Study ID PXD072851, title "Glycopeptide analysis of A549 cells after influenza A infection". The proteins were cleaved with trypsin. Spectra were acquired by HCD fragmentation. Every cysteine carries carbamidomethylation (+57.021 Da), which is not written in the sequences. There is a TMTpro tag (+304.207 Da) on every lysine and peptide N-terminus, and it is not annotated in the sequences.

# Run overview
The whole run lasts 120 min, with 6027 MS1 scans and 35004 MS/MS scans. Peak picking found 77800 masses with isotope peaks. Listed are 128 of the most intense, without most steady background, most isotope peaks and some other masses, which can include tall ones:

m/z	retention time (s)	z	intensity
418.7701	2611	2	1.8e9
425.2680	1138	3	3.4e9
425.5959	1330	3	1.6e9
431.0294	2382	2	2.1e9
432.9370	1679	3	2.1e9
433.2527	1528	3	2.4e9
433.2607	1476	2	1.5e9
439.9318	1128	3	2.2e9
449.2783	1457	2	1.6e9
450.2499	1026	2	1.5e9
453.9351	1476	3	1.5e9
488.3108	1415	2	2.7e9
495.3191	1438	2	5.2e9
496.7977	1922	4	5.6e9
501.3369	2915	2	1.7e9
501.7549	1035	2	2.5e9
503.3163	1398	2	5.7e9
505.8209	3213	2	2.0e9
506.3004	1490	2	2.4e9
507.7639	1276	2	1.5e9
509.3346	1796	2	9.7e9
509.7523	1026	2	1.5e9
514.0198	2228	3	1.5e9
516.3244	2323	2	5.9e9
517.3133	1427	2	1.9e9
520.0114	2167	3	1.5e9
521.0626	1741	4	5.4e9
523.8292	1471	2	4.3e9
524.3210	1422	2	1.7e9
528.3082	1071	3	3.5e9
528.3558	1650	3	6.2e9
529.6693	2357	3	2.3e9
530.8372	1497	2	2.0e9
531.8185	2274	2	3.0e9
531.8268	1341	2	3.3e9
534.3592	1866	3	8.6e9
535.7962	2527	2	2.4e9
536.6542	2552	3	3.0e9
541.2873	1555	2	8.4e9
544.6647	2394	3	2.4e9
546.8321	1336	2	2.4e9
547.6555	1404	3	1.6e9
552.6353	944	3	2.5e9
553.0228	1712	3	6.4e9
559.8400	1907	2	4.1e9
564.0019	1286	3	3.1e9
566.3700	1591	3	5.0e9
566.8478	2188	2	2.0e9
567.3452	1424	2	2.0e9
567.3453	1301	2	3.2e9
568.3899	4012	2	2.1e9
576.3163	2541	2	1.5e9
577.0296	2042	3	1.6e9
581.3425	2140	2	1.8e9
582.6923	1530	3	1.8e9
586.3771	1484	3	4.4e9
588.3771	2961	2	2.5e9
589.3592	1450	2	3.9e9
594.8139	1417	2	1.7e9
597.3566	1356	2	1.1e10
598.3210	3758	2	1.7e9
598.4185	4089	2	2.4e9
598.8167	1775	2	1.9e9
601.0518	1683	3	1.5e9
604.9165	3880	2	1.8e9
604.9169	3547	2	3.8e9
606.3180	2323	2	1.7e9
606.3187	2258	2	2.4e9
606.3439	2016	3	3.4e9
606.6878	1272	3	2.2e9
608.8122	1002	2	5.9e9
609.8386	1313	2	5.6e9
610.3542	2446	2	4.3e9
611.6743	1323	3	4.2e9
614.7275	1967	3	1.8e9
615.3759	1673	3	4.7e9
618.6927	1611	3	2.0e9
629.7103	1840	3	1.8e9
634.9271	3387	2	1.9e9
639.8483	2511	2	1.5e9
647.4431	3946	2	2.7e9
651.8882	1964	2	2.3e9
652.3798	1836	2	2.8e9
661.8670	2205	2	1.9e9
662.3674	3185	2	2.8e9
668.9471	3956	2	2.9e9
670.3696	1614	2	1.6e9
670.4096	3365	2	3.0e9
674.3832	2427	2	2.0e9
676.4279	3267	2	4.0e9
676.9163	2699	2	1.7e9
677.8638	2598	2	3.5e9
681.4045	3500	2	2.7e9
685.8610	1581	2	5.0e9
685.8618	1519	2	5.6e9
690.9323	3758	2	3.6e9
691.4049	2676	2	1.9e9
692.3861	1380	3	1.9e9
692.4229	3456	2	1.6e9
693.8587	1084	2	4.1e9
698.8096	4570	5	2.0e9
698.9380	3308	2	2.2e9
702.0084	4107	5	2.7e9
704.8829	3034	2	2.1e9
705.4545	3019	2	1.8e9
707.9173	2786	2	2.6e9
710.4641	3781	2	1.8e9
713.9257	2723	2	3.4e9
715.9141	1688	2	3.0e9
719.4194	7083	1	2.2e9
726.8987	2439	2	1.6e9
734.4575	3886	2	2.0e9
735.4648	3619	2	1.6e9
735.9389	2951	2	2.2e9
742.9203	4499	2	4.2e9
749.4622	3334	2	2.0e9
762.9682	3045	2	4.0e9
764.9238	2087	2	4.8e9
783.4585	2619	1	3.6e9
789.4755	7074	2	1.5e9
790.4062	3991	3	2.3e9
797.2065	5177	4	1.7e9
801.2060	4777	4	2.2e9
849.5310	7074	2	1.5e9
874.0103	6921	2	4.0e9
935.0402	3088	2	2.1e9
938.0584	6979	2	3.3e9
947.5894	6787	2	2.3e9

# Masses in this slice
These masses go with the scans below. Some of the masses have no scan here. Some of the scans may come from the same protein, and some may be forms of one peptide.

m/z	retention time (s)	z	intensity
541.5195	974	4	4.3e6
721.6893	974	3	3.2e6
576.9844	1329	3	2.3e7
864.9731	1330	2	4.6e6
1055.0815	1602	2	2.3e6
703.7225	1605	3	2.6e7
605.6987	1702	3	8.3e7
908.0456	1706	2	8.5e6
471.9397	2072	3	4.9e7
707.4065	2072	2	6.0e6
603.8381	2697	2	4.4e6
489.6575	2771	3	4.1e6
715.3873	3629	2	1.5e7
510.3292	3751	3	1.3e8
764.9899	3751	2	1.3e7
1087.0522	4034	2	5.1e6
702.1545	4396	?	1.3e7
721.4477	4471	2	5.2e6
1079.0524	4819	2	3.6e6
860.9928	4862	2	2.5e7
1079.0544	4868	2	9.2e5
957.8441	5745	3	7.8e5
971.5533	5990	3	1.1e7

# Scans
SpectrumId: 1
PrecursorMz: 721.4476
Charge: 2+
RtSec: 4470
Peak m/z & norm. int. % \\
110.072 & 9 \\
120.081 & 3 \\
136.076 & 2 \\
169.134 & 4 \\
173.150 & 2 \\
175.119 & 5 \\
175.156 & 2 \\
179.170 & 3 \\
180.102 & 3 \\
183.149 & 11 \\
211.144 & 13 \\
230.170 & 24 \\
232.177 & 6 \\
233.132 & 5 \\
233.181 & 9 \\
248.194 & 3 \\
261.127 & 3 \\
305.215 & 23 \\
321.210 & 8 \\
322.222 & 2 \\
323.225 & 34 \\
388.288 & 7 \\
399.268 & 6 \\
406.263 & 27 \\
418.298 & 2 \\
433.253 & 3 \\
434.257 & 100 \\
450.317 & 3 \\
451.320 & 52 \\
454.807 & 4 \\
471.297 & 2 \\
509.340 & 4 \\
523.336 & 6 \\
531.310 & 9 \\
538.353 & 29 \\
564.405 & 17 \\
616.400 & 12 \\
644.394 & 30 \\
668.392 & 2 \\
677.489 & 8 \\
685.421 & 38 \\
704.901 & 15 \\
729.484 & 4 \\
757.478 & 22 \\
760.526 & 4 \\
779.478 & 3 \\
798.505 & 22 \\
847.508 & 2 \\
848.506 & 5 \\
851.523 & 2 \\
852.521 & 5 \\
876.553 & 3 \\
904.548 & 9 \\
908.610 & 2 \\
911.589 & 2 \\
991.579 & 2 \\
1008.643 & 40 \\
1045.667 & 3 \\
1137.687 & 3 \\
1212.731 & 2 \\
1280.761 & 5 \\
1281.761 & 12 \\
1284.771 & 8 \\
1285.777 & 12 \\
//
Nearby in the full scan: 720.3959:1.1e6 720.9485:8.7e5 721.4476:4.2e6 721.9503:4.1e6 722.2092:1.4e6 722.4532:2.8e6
Rank 1: EPIIFSK, 0.99
Source protein: Oxaloacetate tautomerase FAHD2B, mitochondrial (FAHD2B, Q6P2I3) (or a close relative)
Peak labels: y1 451.32 | y2 538.35 | y3 685.42 | y4 798.51 | y5 911.59 | y6 1008.64 | b1 434.26 | b2 531.31 | b3 644.39 | b4 757.48 | b5 904.55 | b6 991.58 | y3-17 668.39 | a1 406.26 | a3 616.40 | a4 729.48 | a5 876.55 | PI-28 internal 183.15 | PI internal 211.14 | PIIF internal 471.30 | immonium F 120.08 | tag ion 305.22

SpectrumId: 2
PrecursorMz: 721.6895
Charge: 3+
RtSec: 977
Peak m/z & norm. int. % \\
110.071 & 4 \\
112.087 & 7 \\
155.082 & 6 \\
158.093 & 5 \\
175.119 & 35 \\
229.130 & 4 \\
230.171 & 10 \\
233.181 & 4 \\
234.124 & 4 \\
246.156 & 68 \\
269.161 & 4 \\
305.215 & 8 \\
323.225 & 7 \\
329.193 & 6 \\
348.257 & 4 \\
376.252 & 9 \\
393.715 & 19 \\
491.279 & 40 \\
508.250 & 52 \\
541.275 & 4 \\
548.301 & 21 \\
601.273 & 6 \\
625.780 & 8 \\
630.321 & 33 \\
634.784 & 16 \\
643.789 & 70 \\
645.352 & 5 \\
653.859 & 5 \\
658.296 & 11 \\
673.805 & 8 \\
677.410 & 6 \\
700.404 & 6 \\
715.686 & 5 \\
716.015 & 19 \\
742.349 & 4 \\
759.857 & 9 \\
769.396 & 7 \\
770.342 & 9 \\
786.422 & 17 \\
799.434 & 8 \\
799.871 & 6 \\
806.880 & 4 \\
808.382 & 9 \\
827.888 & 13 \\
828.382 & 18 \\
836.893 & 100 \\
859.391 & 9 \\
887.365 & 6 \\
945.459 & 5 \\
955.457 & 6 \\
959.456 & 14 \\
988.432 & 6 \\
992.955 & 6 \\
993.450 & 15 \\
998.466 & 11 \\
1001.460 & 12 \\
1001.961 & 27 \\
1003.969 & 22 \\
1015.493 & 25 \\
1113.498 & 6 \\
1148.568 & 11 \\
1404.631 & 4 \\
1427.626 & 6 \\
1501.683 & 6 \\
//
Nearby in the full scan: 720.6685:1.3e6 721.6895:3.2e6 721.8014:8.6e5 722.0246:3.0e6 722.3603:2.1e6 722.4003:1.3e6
Rank 1: ADGPPGPHDGGDRPSAEAR, 0.99
Source protein: TBC1 domain family member 10B (TBC1D10B, Q4KMP7)
Peak labels: y1 175.12 | y2 246.16 | y6 630.32 | y7 786.42 | y7^2+ 393.72 | y10 1015.49 | y10^2+ 508.25 | y15^2+ 759.86 | y16^2+ 808.38 | y17^2+ 836.89 | b1 376.25 | b2 491.28 | b3 548.30 | b4 645.35 | b6 799.43 | b9 1148.57 | b17^2+ 959.46 | y1-17 158.09 | y2-17 229.13 | y7-17 769.40 | y10-17 998.47 | y11-17 1113.50 | y12-17^2+ 625.78 | y14-17 1404.63 | y15-17 1501.68 | y16-17^2+ 799.87 | y17-18^2+ 827.89 | y17-17^2+ 828.38 | a1 348.26 | parent-18^3+ 715.69 | parent-17^3+ 716.02 | GP internal 155.08 | PPGPHD internal 601.27 | immonium H 110.07 | immonium R-17 112.09 | tag ion 305.22

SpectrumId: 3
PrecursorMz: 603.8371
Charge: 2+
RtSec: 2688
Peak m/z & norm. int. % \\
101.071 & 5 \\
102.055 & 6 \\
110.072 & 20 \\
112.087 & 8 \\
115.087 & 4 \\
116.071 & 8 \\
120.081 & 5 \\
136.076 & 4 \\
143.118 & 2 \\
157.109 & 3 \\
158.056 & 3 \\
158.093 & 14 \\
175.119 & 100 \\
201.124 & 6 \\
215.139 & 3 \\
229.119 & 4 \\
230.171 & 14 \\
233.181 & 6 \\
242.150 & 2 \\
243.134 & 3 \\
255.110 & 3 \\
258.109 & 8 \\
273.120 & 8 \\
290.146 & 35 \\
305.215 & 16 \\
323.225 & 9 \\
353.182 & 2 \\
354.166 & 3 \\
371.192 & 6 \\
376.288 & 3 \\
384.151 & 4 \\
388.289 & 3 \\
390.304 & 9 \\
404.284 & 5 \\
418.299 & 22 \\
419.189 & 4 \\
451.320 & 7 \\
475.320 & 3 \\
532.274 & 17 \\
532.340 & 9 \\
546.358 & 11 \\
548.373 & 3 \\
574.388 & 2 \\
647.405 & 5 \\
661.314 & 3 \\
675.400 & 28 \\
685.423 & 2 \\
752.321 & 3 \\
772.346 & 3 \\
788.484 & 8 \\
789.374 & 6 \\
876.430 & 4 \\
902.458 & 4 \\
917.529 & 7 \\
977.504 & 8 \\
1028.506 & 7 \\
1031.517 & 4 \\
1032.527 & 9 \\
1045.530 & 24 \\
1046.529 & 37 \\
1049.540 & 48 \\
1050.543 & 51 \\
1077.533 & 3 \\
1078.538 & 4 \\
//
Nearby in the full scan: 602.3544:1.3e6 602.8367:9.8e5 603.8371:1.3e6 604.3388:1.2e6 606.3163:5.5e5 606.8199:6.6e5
Rank 1: IQELEDR, 0.75; or LQEIEDR, 0.20
Source protein: Serine/threonine-protein kinase N2 (PKN2, Q16513) (or a close relative)
Peak labels (top candidate): y1 175.12 | y2 290.15 | y3 419.19 | y4 532.27 | y5 661.31 | y6 789.37 | b1 418.30 | b2 546.36 | b3 675.40 | b4 788.48 | b5 917.53 | y1-18 157.11 | y1-17 158.09 | y2-17 273.12 | y6-17 772.35 | a1 390.30 | a3 647.41 | EL-28 internal 215.14 | EL internal 243.13 | QE internal 258.11 | QEL-18 internal 353.18 | QEL internal 371.19 | immonium Q 101.07 | immonium E 102.06 | immonium R-17 112.09 | tag ion 305.22

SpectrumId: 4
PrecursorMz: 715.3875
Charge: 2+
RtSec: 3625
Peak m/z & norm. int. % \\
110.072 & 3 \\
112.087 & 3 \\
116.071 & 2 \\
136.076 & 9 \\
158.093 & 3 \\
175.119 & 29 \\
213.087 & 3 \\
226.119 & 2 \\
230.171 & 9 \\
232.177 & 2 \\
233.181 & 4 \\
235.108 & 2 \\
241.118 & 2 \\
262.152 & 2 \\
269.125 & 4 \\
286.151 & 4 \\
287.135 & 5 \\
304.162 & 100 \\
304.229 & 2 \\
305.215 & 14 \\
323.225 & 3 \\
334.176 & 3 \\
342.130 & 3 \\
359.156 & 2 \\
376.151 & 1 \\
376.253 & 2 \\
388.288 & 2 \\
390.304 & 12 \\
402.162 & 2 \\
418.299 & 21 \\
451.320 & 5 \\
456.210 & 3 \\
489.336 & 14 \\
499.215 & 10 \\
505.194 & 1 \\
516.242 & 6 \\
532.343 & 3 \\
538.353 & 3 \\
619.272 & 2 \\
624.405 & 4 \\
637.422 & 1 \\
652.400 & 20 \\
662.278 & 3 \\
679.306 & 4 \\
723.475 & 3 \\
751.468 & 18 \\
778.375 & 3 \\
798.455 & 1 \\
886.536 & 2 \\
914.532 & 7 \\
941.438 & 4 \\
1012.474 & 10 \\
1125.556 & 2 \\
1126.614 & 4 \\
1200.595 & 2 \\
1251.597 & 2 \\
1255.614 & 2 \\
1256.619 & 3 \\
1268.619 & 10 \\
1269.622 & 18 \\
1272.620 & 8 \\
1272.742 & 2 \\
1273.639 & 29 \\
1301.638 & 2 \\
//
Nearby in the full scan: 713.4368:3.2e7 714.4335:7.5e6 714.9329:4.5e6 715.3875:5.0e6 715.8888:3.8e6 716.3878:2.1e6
Rank 1: IAYVYPDER, 0.99
Source protein: Histone-lysine N-methyltransferase SETD7 (SETD7, Q8WTS6)
Peak labels: y1 175.12 | y2 304.16 | y4 516.24 | y5 679.31 | y6 778.38 | y7 941.44 | y8 1012.47 | b1 418.30 | b2 489.34 | b3 652.40 | b4 751.47 | b5 914.53 | b7 1126.61 | y1-17 158.09 | y2-18 286.15 | y2-17 287.14 | y3-17 402.16 | y4-17 499.22 | y5-17 662.28 | a1 390.30 | a3 624.41 | a4 723.48 | a5 886.54 | PD internal 213.09 | AY internal 235.11 | AYV internal 334.18 | PDE internal 342.13 | YPD internal 376.15 | YPDE internal 505.19 | immonium R-17 112.09 | immonium Y 136.08 | tag ion 305.22

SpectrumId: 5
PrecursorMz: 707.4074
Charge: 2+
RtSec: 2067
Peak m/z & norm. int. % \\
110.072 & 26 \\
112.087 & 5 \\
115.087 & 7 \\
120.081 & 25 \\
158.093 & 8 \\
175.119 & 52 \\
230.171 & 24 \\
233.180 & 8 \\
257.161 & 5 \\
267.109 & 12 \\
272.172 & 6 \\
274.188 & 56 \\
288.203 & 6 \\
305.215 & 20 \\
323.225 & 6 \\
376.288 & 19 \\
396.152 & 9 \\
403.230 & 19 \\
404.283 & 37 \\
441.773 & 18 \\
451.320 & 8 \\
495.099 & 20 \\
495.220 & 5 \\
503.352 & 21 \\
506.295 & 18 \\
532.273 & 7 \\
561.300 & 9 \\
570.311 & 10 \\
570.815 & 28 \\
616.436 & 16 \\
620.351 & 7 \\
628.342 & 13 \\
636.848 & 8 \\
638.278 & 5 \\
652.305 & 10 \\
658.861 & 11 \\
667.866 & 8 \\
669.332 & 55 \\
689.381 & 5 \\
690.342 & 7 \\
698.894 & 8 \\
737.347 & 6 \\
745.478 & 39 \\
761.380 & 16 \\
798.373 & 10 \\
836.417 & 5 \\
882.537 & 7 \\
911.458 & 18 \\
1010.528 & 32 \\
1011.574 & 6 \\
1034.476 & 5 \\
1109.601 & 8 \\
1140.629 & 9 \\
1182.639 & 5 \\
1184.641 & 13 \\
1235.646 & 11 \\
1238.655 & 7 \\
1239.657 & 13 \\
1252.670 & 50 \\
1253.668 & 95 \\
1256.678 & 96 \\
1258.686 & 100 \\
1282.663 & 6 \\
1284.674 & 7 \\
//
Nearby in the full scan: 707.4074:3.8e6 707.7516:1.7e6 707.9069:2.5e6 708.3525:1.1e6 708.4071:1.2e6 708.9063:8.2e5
Rank 1: VVLEHEEVR, 0.99
Source protein: Coatomer subunit gamma-1 (COPG1, Q9Y678)
Peak labels: y1 175.12 | y2 274.19 | y3 403.23 | y4 532.27 | y5 669.33 | y6 798.37 | y7 911.46 | y8 1010.53 | b1 404.28 | b2 503.35 | b3 616.44 | b4 745.48 | b5 882.54 | b5^2+ 441.77 | b6 1011.57 | b6^2+ 506.30 | b7 1140.63 | b7^2+ 570.82 | b8^2+ 620.35 | y1-17 158.09 | y2-17 257.16 | y5-17 652.31 | a1 376.29 | parent-17^2+ 698.89 | EH internal 267.11 | EHE internal 396.15 | HEEV internal 495.22 | immonium H 110.07 | immonium R-17 112.09 | tag ion 305.22

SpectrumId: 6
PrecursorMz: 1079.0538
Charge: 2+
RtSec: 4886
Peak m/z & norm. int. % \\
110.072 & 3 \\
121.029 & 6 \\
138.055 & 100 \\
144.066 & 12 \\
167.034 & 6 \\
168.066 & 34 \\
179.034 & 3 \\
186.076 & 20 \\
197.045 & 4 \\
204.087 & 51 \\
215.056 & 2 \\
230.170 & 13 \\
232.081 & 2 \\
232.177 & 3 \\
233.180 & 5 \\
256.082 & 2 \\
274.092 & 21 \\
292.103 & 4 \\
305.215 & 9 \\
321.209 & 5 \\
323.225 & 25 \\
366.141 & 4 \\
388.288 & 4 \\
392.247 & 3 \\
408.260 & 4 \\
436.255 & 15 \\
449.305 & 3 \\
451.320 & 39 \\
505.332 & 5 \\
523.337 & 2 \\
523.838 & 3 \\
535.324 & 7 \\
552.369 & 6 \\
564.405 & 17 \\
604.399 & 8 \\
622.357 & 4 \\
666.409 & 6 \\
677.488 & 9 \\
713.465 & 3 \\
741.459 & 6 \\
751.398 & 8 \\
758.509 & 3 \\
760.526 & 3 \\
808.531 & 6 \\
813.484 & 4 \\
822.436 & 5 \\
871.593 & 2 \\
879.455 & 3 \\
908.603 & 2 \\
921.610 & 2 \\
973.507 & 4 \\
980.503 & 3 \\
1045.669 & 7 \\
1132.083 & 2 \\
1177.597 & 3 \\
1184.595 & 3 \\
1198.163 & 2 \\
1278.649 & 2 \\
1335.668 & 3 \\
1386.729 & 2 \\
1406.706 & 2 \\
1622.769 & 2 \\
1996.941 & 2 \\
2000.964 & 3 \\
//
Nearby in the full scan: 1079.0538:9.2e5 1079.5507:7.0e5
Rank 1: MVSEAGTGFCFNTK, 0.99
Source protein: Large ribosomal subunit protein bL33m (MRPL33, O75394)
Peak labels: y1 451.32 | y2 552.37 | y3 666.41 | y4 813.48 | y5 973.51 | y7 1177.60 | y8 1278.65 | y9 1335.67 | y10 1406.71 | y12 1622.77 | b1 436.26 | b2 535.32 | b3 622.36 | b4 751.40 | b5 822.44 | b6 879.46 | b7 980.50 | b9 1184.60 | a1 408.26 | tag ion 305.22

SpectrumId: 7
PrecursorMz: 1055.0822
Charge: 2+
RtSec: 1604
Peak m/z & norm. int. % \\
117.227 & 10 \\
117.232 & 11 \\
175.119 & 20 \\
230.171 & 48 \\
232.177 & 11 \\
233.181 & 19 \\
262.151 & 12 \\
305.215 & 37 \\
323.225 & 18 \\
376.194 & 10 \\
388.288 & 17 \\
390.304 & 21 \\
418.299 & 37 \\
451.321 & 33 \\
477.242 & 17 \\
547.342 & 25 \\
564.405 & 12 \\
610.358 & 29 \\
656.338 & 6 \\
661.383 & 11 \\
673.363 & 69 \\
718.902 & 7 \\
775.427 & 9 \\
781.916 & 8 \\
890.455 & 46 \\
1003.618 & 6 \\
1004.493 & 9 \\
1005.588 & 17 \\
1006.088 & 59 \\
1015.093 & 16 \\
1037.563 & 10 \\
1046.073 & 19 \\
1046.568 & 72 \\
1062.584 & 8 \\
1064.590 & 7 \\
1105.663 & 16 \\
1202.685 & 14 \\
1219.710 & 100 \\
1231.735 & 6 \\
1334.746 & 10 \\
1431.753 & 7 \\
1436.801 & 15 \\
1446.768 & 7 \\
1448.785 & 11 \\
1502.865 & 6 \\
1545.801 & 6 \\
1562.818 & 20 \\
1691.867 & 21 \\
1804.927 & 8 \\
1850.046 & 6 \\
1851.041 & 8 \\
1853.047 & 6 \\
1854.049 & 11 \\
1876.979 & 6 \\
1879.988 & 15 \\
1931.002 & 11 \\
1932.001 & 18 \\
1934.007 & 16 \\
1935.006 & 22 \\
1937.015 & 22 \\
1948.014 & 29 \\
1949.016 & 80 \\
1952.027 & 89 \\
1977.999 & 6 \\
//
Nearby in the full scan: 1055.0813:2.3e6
Rank 1: LENNDNKPVTNSR, 0.99
Source protein: YTH domain-containing family protein 3 (YTHDF3, Q7Z739) (or a close relative)
Peak labels: y1 175.12 | y2 262.15 | y3 376.19 | y4 477.24 | y6 673.36 | y7 1105.66 | y8 1219.71 | y8^2+ 610.36 | y9 1334.75 | y10 1448.79 | y11 1562.82 | y11^2+ 781.92 | y12 1691.87 | b1 418.30 | b2 547.34 | b3 661.38 | b4 775.43 | b5 890.46 | b6 1004.49 | b7 1436.80 | b7^2+ 718.90 | y6-17 656.34 | y8-17 1202.69 | y10-17 1431.75 | y11-17 1545.80 | a1 390.30 | parent-18^2+ 1046.07 | parent-17^2+ 1046.57 | tag ion 305.22

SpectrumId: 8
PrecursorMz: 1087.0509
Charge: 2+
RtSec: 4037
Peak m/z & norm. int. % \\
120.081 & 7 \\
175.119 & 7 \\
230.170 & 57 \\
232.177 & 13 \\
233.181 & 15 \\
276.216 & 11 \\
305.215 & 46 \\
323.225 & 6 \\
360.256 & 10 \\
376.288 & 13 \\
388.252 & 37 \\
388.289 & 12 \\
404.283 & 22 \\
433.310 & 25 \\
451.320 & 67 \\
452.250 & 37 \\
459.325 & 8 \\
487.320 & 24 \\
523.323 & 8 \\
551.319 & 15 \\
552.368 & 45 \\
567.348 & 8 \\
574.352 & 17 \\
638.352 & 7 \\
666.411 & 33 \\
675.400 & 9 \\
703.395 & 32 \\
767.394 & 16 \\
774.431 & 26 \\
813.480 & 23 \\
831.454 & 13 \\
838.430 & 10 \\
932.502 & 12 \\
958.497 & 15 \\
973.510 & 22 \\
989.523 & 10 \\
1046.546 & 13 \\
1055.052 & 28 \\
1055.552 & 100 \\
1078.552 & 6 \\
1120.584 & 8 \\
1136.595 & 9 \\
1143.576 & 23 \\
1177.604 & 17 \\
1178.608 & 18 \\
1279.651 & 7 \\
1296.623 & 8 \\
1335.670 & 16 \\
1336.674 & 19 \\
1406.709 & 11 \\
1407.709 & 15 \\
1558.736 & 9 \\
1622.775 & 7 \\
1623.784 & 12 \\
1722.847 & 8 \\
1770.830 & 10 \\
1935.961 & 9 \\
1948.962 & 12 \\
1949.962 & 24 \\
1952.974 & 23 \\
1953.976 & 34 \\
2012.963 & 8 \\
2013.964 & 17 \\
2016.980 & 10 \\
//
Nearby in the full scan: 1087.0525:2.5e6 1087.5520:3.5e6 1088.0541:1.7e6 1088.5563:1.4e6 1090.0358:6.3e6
Relative to scan 6, this peptide measures about 15.99 Da heavier. Recurring here: scan 6's y2, y3, y4, y5, y7, y9, y10 and y12. Moved by the same mass: scan 6's b1 to 452.25, b2 to 551.32, b3 to 638.35, b4 to 767.39, b5 to 838.43.
Rank 1: M(ox)VSEAGTGFCFNTK, 0.99
Source protein: Large ribosomal subunit protein bL33m (MRPL33, O75394)
Peak labels: y1 451.32 | y2 552.37 | y3 666.41 | y4 813.48 | y5 973.51 | y6 1120.58 | y7 1177.60 | y9 1335.67 | y10 1406.71 | y12 1622.78 | b1 452.25 | b2 551.32 | b3 638.35 | b4 767.39 | b5 838.43 | y1-18 433.31 | b2-64 487.32 | b3-64 574.35 | b4-64 703.40 | b5-64 774.43 | b6-64 831.45 | b7-64 932.50 | b8-64 989.52 | b9-64 1136.60 | b10-64 1296.62 | a2 523.32 | parent-64^2+ 1055.05 | immonium F 120.08 | tag ion 305.22 | y7 isotope 1178.61 | y9 isotope 1336.67 | y10 isotope 1407.71 | y12 isotope 1623.78

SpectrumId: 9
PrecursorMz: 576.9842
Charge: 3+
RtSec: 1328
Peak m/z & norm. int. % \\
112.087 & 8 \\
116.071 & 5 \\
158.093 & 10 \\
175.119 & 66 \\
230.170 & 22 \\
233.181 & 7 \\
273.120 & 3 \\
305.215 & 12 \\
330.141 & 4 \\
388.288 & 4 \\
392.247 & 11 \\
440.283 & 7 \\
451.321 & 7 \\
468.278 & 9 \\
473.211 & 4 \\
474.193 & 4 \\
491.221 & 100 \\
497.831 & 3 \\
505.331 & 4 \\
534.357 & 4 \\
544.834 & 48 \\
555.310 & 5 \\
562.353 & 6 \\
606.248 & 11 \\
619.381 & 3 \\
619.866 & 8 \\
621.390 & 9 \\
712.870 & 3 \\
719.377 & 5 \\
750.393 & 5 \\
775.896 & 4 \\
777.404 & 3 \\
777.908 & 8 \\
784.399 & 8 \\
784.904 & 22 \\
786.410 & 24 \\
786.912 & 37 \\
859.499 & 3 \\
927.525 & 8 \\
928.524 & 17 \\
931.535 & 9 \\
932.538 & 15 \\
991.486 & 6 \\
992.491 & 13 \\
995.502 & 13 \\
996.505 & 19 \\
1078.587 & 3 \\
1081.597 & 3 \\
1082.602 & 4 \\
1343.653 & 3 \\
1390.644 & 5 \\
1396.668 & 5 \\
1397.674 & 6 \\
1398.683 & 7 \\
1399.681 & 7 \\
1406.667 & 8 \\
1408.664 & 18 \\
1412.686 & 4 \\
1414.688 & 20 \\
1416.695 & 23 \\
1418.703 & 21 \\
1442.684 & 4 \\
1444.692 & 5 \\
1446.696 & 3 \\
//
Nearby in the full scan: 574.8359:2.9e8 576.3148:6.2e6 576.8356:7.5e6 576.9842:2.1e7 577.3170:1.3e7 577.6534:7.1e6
Rank 1: SLGKEDGSGDR, 0.99
Source protein: X-ray repair cross-complementing protein 5 (XRCC5, P13010)
Peak labels: y1 175.12 | y5 491.22 | y6 606.25 | b1 392.25 | b2 505.33 | b3 562.35 | b4^2+ 497.83 | b6^2+ 619.87 | y1-17 158.09 | y2-17 273.12 | y3-17 330.14 | y5-18 473.21 | y5-17 474.19 | a3 534.36 | immonium R-17 112.09 | tag ion 305.22

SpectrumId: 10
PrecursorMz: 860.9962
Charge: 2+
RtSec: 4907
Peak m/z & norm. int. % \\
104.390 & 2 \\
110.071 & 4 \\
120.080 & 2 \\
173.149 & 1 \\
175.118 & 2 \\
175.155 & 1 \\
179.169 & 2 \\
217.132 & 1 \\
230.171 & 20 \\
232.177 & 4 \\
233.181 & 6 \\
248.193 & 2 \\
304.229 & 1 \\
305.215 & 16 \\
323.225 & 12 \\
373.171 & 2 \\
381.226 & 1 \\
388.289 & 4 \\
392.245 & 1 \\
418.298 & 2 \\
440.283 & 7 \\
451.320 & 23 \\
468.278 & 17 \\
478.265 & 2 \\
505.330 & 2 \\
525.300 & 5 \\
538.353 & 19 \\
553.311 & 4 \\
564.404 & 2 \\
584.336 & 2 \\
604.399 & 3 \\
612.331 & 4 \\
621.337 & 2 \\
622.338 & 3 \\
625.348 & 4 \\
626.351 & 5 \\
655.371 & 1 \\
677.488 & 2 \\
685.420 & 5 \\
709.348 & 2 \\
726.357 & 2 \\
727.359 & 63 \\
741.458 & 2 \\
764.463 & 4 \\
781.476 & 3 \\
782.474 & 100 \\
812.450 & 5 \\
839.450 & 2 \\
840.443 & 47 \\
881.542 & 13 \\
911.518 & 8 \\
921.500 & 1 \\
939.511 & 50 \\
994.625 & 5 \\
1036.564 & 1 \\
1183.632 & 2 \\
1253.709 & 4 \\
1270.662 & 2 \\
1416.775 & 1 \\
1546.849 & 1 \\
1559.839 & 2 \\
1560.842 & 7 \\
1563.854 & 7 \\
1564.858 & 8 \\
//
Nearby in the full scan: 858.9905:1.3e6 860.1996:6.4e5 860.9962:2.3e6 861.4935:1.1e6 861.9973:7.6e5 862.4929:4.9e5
Rank 1: YGSDIVPFSK, 0.99
Source protein: X-ray repair cross-complementing protein 5 (XRCC5, P13010)
Peak labels: y1 451.32 | y2 538.35 | y3 685.42 | y4 782.47 | y5 881.54 | y6 994.63 | y9 1253.71 | b1 468.28 | b2 525.30 | b3 612.33 | b4 727.36 | b5 840.44 | b6 939.51 | b7 1036.56 | b8 1183.63 | b9 1270.66 | y4-18 764.46 | b4-18 709.35 | b6-18 921.50 | a1 440.28 | a3 584.34 | a5 812.45 | a6 911.52 | GSDI internal 373.17 | immonium F 120.08 | tag ion 305.22

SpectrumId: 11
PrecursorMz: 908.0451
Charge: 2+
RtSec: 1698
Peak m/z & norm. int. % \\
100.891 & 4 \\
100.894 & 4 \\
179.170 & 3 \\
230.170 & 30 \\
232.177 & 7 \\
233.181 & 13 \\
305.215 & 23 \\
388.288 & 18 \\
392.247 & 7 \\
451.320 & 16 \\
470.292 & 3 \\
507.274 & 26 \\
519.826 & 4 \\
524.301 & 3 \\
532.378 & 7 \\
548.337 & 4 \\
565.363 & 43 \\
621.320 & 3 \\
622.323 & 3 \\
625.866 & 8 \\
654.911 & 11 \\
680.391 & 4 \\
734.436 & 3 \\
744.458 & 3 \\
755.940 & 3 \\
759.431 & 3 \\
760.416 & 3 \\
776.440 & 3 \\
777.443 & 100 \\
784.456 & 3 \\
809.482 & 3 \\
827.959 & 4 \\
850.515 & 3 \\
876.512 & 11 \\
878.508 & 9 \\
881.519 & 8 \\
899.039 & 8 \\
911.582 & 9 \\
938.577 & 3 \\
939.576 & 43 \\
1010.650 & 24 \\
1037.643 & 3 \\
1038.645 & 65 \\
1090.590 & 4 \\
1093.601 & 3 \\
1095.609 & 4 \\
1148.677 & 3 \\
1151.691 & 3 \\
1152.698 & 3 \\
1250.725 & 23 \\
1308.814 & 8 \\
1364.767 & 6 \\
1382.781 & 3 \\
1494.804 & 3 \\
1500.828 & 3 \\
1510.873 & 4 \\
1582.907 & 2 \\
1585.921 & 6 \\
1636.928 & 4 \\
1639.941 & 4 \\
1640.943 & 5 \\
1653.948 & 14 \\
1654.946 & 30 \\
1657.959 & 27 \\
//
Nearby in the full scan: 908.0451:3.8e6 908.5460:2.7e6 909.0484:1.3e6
Rank 1: SDKVPDNK, 0.99
Source protein: Coatomer subunit gamma-1 (COPG1, Q9Y678)
Peak labels: y1 451.32 | y2 565.36 | y3 680.39 | y4 777.44 | y5 876.51 | y6 1308.81 | y6^2+ 654.91 | b1 392.25 | b2 507.27 | b3 939.58 | b4 1038.65 | b4^2+ 519.83 | b6 1250.73 | b6^2+ 625.87 | b7 1364.77 | y2-17 548.34 | y4-18 759.43 | y4-17 760.42 | a3 911.58 | a4 1010.65 | parent-18^2+ 899.04 | KV internal 532.38 | DKVP internal 744.46 | tag ion 305.22

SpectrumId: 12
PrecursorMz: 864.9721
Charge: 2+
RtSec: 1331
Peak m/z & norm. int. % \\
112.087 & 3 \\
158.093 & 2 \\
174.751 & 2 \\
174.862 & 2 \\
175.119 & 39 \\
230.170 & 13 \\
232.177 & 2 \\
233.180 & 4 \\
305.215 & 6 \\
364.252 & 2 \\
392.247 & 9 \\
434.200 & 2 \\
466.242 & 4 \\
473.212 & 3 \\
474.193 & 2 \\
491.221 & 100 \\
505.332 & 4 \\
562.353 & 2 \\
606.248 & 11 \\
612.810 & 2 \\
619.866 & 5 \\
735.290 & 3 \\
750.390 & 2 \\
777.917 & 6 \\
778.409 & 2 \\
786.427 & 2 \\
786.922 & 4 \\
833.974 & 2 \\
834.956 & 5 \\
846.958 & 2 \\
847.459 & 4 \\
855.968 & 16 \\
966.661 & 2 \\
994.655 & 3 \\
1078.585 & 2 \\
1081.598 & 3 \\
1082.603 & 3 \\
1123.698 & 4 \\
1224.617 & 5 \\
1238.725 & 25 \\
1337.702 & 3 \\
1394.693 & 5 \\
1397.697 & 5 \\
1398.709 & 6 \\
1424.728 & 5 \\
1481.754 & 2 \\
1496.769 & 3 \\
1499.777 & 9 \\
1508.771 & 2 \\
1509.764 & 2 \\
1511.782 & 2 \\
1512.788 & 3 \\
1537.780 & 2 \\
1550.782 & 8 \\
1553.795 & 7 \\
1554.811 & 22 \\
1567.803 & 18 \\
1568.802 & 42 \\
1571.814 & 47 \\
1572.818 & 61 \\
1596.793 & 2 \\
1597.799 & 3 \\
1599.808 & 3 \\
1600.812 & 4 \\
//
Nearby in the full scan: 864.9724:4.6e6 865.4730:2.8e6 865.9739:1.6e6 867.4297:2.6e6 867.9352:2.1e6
Same neutral mass as scan 9, in a different charge state and at about the same time. The peaks in common include that scan's b1, b2, b3, b6^2+, y1, y5 and y6.
Rank 1: SLGKEDGSGDR, 0.99
Source protein: X-ray repair cross-complementing protein 5 (XRCC5, P13010)
Peak labels: y1 175.12 | y4 434.20 | y5 491.22 | y6 606.25 | y7 735.29 | y9 1224.62 | y9^2+ 612.81 | y10 1337.70 | b1 392.25 | b2 505.33 | b3 562.35 | b4 994.66 | b5 1123.70 | b6 1238.73 | b6^2+ 619.87 | b10^2+ 777.92 | y1-17 158.09 | y5-18 473.21 | y5-17 474.19 | a1 364.25 | a4 966.66 | parent-18^2+ 855.97 | immonium R-17 112.09 | tag ion 305.22

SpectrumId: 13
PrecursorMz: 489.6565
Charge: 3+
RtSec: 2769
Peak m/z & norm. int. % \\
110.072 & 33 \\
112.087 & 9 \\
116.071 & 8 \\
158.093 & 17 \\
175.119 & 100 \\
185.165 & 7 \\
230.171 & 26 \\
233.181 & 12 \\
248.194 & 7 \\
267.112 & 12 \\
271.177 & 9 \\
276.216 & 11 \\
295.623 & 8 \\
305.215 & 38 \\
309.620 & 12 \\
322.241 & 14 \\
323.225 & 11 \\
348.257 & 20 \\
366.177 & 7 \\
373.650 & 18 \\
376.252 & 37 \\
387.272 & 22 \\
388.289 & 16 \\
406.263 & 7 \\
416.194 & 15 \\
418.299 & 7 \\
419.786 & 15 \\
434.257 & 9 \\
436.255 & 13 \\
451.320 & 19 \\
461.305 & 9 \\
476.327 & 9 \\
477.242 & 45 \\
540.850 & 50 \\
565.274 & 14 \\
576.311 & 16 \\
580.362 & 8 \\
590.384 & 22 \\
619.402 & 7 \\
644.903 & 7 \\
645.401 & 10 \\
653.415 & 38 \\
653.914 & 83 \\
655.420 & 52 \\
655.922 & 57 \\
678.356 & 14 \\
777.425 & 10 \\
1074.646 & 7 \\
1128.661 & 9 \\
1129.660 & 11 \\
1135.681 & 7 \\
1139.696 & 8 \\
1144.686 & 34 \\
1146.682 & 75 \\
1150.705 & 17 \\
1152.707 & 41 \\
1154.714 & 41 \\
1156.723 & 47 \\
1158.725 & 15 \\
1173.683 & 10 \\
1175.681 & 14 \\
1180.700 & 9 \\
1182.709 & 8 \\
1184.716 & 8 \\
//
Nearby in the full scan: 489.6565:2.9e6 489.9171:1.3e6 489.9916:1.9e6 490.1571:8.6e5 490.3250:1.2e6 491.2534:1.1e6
Rank 1: TKIEVIR, 0.99
Source protein: Serine/threonine-protein kinase N2 (PKN2, Q16513)
Peak labels: y1 175.12 | y3 387.27 | b1 406.26 | b2^2+ 419.79 | b3^2+ 476.33 | b4^2+ 540.85 | b5^2+ 590.38 | y1-17 158.09 | y2-17 271.18 | immonium R-17 112.09 | tag ion 305.22

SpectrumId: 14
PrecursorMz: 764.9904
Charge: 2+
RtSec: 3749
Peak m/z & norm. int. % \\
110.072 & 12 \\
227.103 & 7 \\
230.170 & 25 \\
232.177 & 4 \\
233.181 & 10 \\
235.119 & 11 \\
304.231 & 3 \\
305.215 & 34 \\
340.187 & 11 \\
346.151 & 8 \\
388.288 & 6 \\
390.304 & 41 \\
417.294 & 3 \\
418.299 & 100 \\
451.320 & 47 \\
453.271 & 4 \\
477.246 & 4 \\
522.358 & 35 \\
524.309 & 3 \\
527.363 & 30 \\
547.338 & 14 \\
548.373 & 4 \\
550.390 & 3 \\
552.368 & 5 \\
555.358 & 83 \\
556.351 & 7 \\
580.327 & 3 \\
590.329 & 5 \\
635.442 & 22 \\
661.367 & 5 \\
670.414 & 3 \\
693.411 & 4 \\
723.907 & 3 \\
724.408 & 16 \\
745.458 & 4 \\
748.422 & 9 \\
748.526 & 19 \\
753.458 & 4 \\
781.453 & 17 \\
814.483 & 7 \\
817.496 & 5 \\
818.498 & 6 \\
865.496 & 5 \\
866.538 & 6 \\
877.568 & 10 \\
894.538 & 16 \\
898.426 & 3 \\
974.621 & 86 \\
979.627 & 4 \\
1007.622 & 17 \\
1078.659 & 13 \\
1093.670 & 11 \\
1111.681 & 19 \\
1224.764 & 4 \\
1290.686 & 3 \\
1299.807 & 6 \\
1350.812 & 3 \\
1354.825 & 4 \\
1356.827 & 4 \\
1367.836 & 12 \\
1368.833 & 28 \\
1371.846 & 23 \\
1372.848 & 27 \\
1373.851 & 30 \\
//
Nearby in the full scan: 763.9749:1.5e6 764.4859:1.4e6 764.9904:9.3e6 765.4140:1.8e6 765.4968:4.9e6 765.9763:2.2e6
Rank 1: IHPELLAK, 0.99
Source protein: Isoform 2 of Core histone macro-H2A.1 (MACROH2A1, O75367-1) (or a close relative)
Peak labels: y1 451.32 | y2 522.36 | y3 635.44 | y4 748.53 | y5 877.57 | y6 974.62 | y7 1111.68 | b1 418.30 | b2 555.36 | b4 781.45 | b5 894.54 | b6 1007.62 | b7 1078.66 | y7-18 1093.67 | y7-18^2+ 547.34 | a1 390.30 | a2 527.36 | a4 753.46 | a5 866.54 | a6 979.63 | PE internal 227.10 | HP internal 235.12 | PEL internal 340.19 | PELL internal 453.27 | HPEL internal 477.25 | PELLA internal 524.31 | immonium H 110.07 | tag ion 305.22

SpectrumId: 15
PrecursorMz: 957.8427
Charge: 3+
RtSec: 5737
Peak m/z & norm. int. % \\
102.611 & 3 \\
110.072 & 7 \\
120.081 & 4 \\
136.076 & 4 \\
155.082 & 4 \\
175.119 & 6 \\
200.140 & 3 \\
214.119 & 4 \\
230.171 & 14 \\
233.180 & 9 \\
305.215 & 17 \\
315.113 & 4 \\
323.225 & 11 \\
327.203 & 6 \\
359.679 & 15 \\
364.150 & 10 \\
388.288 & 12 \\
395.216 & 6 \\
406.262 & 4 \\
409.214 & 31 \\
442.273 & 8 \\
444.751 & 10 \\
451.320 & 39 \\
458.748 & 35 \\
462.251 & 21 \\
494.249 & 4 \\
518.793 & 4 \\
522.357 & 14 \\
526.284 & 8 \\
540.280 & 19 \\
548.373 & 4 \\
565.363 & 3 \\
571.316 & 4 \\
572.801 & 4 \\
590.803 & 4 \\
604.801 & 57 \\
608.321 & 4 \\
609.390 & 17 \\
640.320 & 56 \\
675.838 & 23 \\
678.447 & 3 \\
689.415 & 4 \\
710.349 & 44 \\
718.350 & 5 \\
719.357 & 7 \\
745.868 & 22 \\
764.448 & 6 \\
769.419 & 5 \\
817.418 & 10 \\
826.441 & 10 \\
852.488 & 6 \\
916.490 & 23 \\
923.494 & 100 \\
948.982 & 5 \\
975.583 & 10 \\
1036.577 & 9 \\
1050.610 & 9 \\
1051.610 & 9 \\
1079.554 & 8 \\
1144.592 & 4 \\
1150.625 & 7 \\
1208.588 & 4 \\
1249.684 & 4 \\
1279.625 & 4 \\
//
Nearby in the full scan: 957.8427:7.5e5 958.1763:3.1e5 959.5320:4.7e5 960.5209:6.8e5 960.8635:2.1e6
Rank 1: HEM(ox)VVYEAASAIVNLPGCSAK isolated at M+1, 0.99
Source protein: Coatomer subunit gamma-1 (COPG1, Q9Y678)
Peak labels: y1 451.32 | y2 522.36 | y3 609.39 | y4 769.42 | y5 826.44 | y6 923.49 | y6^2+ 462.25 | y7 1036.58 | y7^2+ 518.79 | y8 1150.63 | y9 1249.68 | b1 442.27 | b2 571.32 | b3 718.35 | b3^2+ 359.68 | b4 817.42 | b4^2+ 409.21 | b5 916.49 | b5^2+ 458.75 | b6 1079.55 | b6^2+ 540.28 | b7 1208.59 | b7^2+ 604.80 | b8 1279.63 | b8^2+ 640.32 | b9^2+ 675.84 | b10^2+ 719.36 | b5-64 852.49 | b7-64 1144.59 | b10-18^2+ 710.35 | b11-18^2+ 745.87 | PG internal 155.08 | VN internal 214.12 | PGC internal 315.11 | IVN internal 327.20 | YEA internal 364.15 | immonium H 110.07 | immonium Y 136.08 | tag ion 305.22

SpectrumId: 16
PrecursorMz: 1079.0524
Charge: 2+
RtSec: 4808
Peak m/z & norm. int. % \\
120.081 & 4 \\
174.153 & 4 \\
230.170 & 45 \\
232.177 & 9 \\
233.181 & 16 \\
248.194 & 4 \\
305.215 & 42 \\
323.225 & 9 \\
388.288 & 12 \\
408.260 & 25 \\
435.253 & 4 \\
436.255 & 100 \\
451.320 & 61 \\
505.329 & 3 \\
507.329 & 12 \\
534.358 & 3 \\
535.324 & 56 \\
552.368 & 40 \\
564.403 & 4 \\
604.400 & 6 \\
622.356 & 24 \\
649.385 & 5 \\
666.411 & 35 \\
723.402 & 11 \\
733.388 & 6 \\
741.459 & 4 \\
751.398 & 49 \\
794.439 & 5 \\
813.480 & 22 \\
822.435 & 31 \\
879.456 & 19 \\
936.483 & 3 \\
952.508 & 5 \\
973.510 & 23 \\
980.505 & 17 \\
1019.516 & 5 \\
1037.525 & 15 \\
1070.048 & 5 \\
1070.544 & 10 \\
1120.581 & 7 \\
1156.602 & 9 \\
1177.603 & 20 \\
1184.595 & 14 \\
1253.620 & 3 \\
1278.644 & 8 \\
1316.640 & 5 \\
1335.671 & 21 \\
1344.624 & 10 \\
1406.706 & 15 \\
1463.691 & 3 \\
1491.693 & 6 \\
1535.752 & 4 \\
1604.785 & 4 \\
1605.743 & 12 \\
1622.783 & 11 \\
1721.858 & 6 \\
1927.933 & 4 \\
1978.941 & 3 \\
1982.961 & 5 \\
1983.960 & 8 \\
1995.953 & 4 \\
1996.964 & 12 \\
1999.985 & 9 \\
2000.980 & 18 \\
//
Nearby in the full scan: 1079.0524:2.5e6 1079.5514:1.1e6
The same precursor as scan 6. Shared peaks include scan 6's y3, y4, y5, y7, y8, y9, y10 and y12.
Rank 1: MVSEAGTGFCFNTK, 0.99
Source protein: Large ribosomal subunit protein bL33m (MRPL33, O75394)
Peak labels: y1 451.32 | y2 552.37 | y3 666.41 | y4 813.48 | y5 973.51 | y6 1120.58 | y7 1177.60 | y8 1278.64 | y9 1335.67 | y10 1406.71 | y11 1535.75 | y12 1622.78 | y13 1721.86 | b1 436.26 | b2 535.32 | b3 622.36 | b4 751.40 | b5 822.44 | b6 879.46 | b7 980.51 | b8 1037.53 | b9 1184.60 | b10 1344.62 | b11 1491.69 | b12 1605.74 | y2-18 534.36 | y3-17 649.39 | y12-18 1604.79 | b4-18 733.39 | b8-18 1019.52 | a1 408.26 | a2 507.33 | a4 723.40 | a5 794.44 | a7 952.51 | a9 1156.60 | a10 1316.64 | a11 1463.69 | parent-18^2+ 1070.05 | parent-17^2+ 1070.54 | immonium F 120.08 | tag ion 305.22

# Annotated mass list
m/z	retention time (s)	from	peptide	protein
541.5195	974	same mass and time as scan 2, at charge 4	ADGPPGPHDGGDRPSAEAR	TBC1D10B
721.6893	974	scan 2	ADGPPGPHDGGDRPSAEAR	TBC1D10B
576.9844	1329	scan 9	SLGKEDGSGDR	XRCC5
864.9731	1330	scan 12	SLGKEDGSGDR	XRCC5
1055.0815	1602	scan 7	LENNDNKPVTNSR	YTHDF3 (or a close relative)
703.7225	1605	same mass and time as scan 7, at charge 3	LENNDNKPVTNSR	YTHDF3 (or a close relative)
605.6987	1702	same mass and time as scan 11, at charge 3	SDKVPDNK	COPG1
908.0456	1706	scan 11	SDKVPDNK	COPG1
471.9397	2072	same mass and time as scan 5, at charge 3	VVLEHEEVR	COPG1
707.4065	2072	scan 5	VVLEHEEVR	COPG1
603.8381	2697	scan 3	IQELEDR (I or L uncertain)	PKN2 (or a close relative)
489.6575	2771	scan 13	TKIEVIR	PKN2
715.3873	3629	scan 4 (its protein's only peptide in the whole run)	IAYVYPDER	SETD7 (rests on one peptide)
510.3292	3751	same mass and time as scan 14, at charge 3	IHPELLAK	MACROH2A1 (or a close relative)
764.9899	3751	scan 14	IHPELLAK	MACROH2A1 (or a close relative)
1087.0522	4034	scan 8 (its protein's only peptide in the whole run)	M(ox)VSEAGTGFCFNTK	MRPL33 (rests on one peptide)
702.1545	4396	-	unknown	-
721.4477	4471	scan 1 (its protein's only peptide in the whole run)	EPIIFSK	FAHD2B (or a close relative) (rests on one peptide)
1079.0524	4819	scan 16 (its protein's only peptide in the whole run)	MVSEAGTGFCFNTK	MRPL33 (rests on one peptide)
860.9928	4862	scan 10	YGSDIVPFSK	XRCC5
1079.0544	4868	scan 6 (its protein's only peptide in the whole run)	MVSEAGTGFCFNTK	MRPL33 (rests on one peptide)
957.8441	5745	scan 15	HEM(ox)VVYEAASAIVNLPGCSAK isolated at M+1	COPG1
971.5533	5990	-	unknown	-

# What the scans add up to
- Scans 3 and 13: 2 peptides of Serine/threonine-protein kinase N2 (PKN2, Q16513). These scans cover residues 185-191 and 638-644 of its 984 residues. 1 of the peptides could also come from a close relative.
- Scans 5, 11 and 15: 3 peptides of Coatomer subunit gamma-1 (COPG1, Q9Y678). These scans cover residues 263-283, 480-488 and 816-823 of its 874 residues.
- Scans 9, 10 and 12: 2 peptides of X-ray repair cross-complementing protein 5 (XRCC5, P13010). These scans cover residues 168-178 and 316-325 of its 732 residues.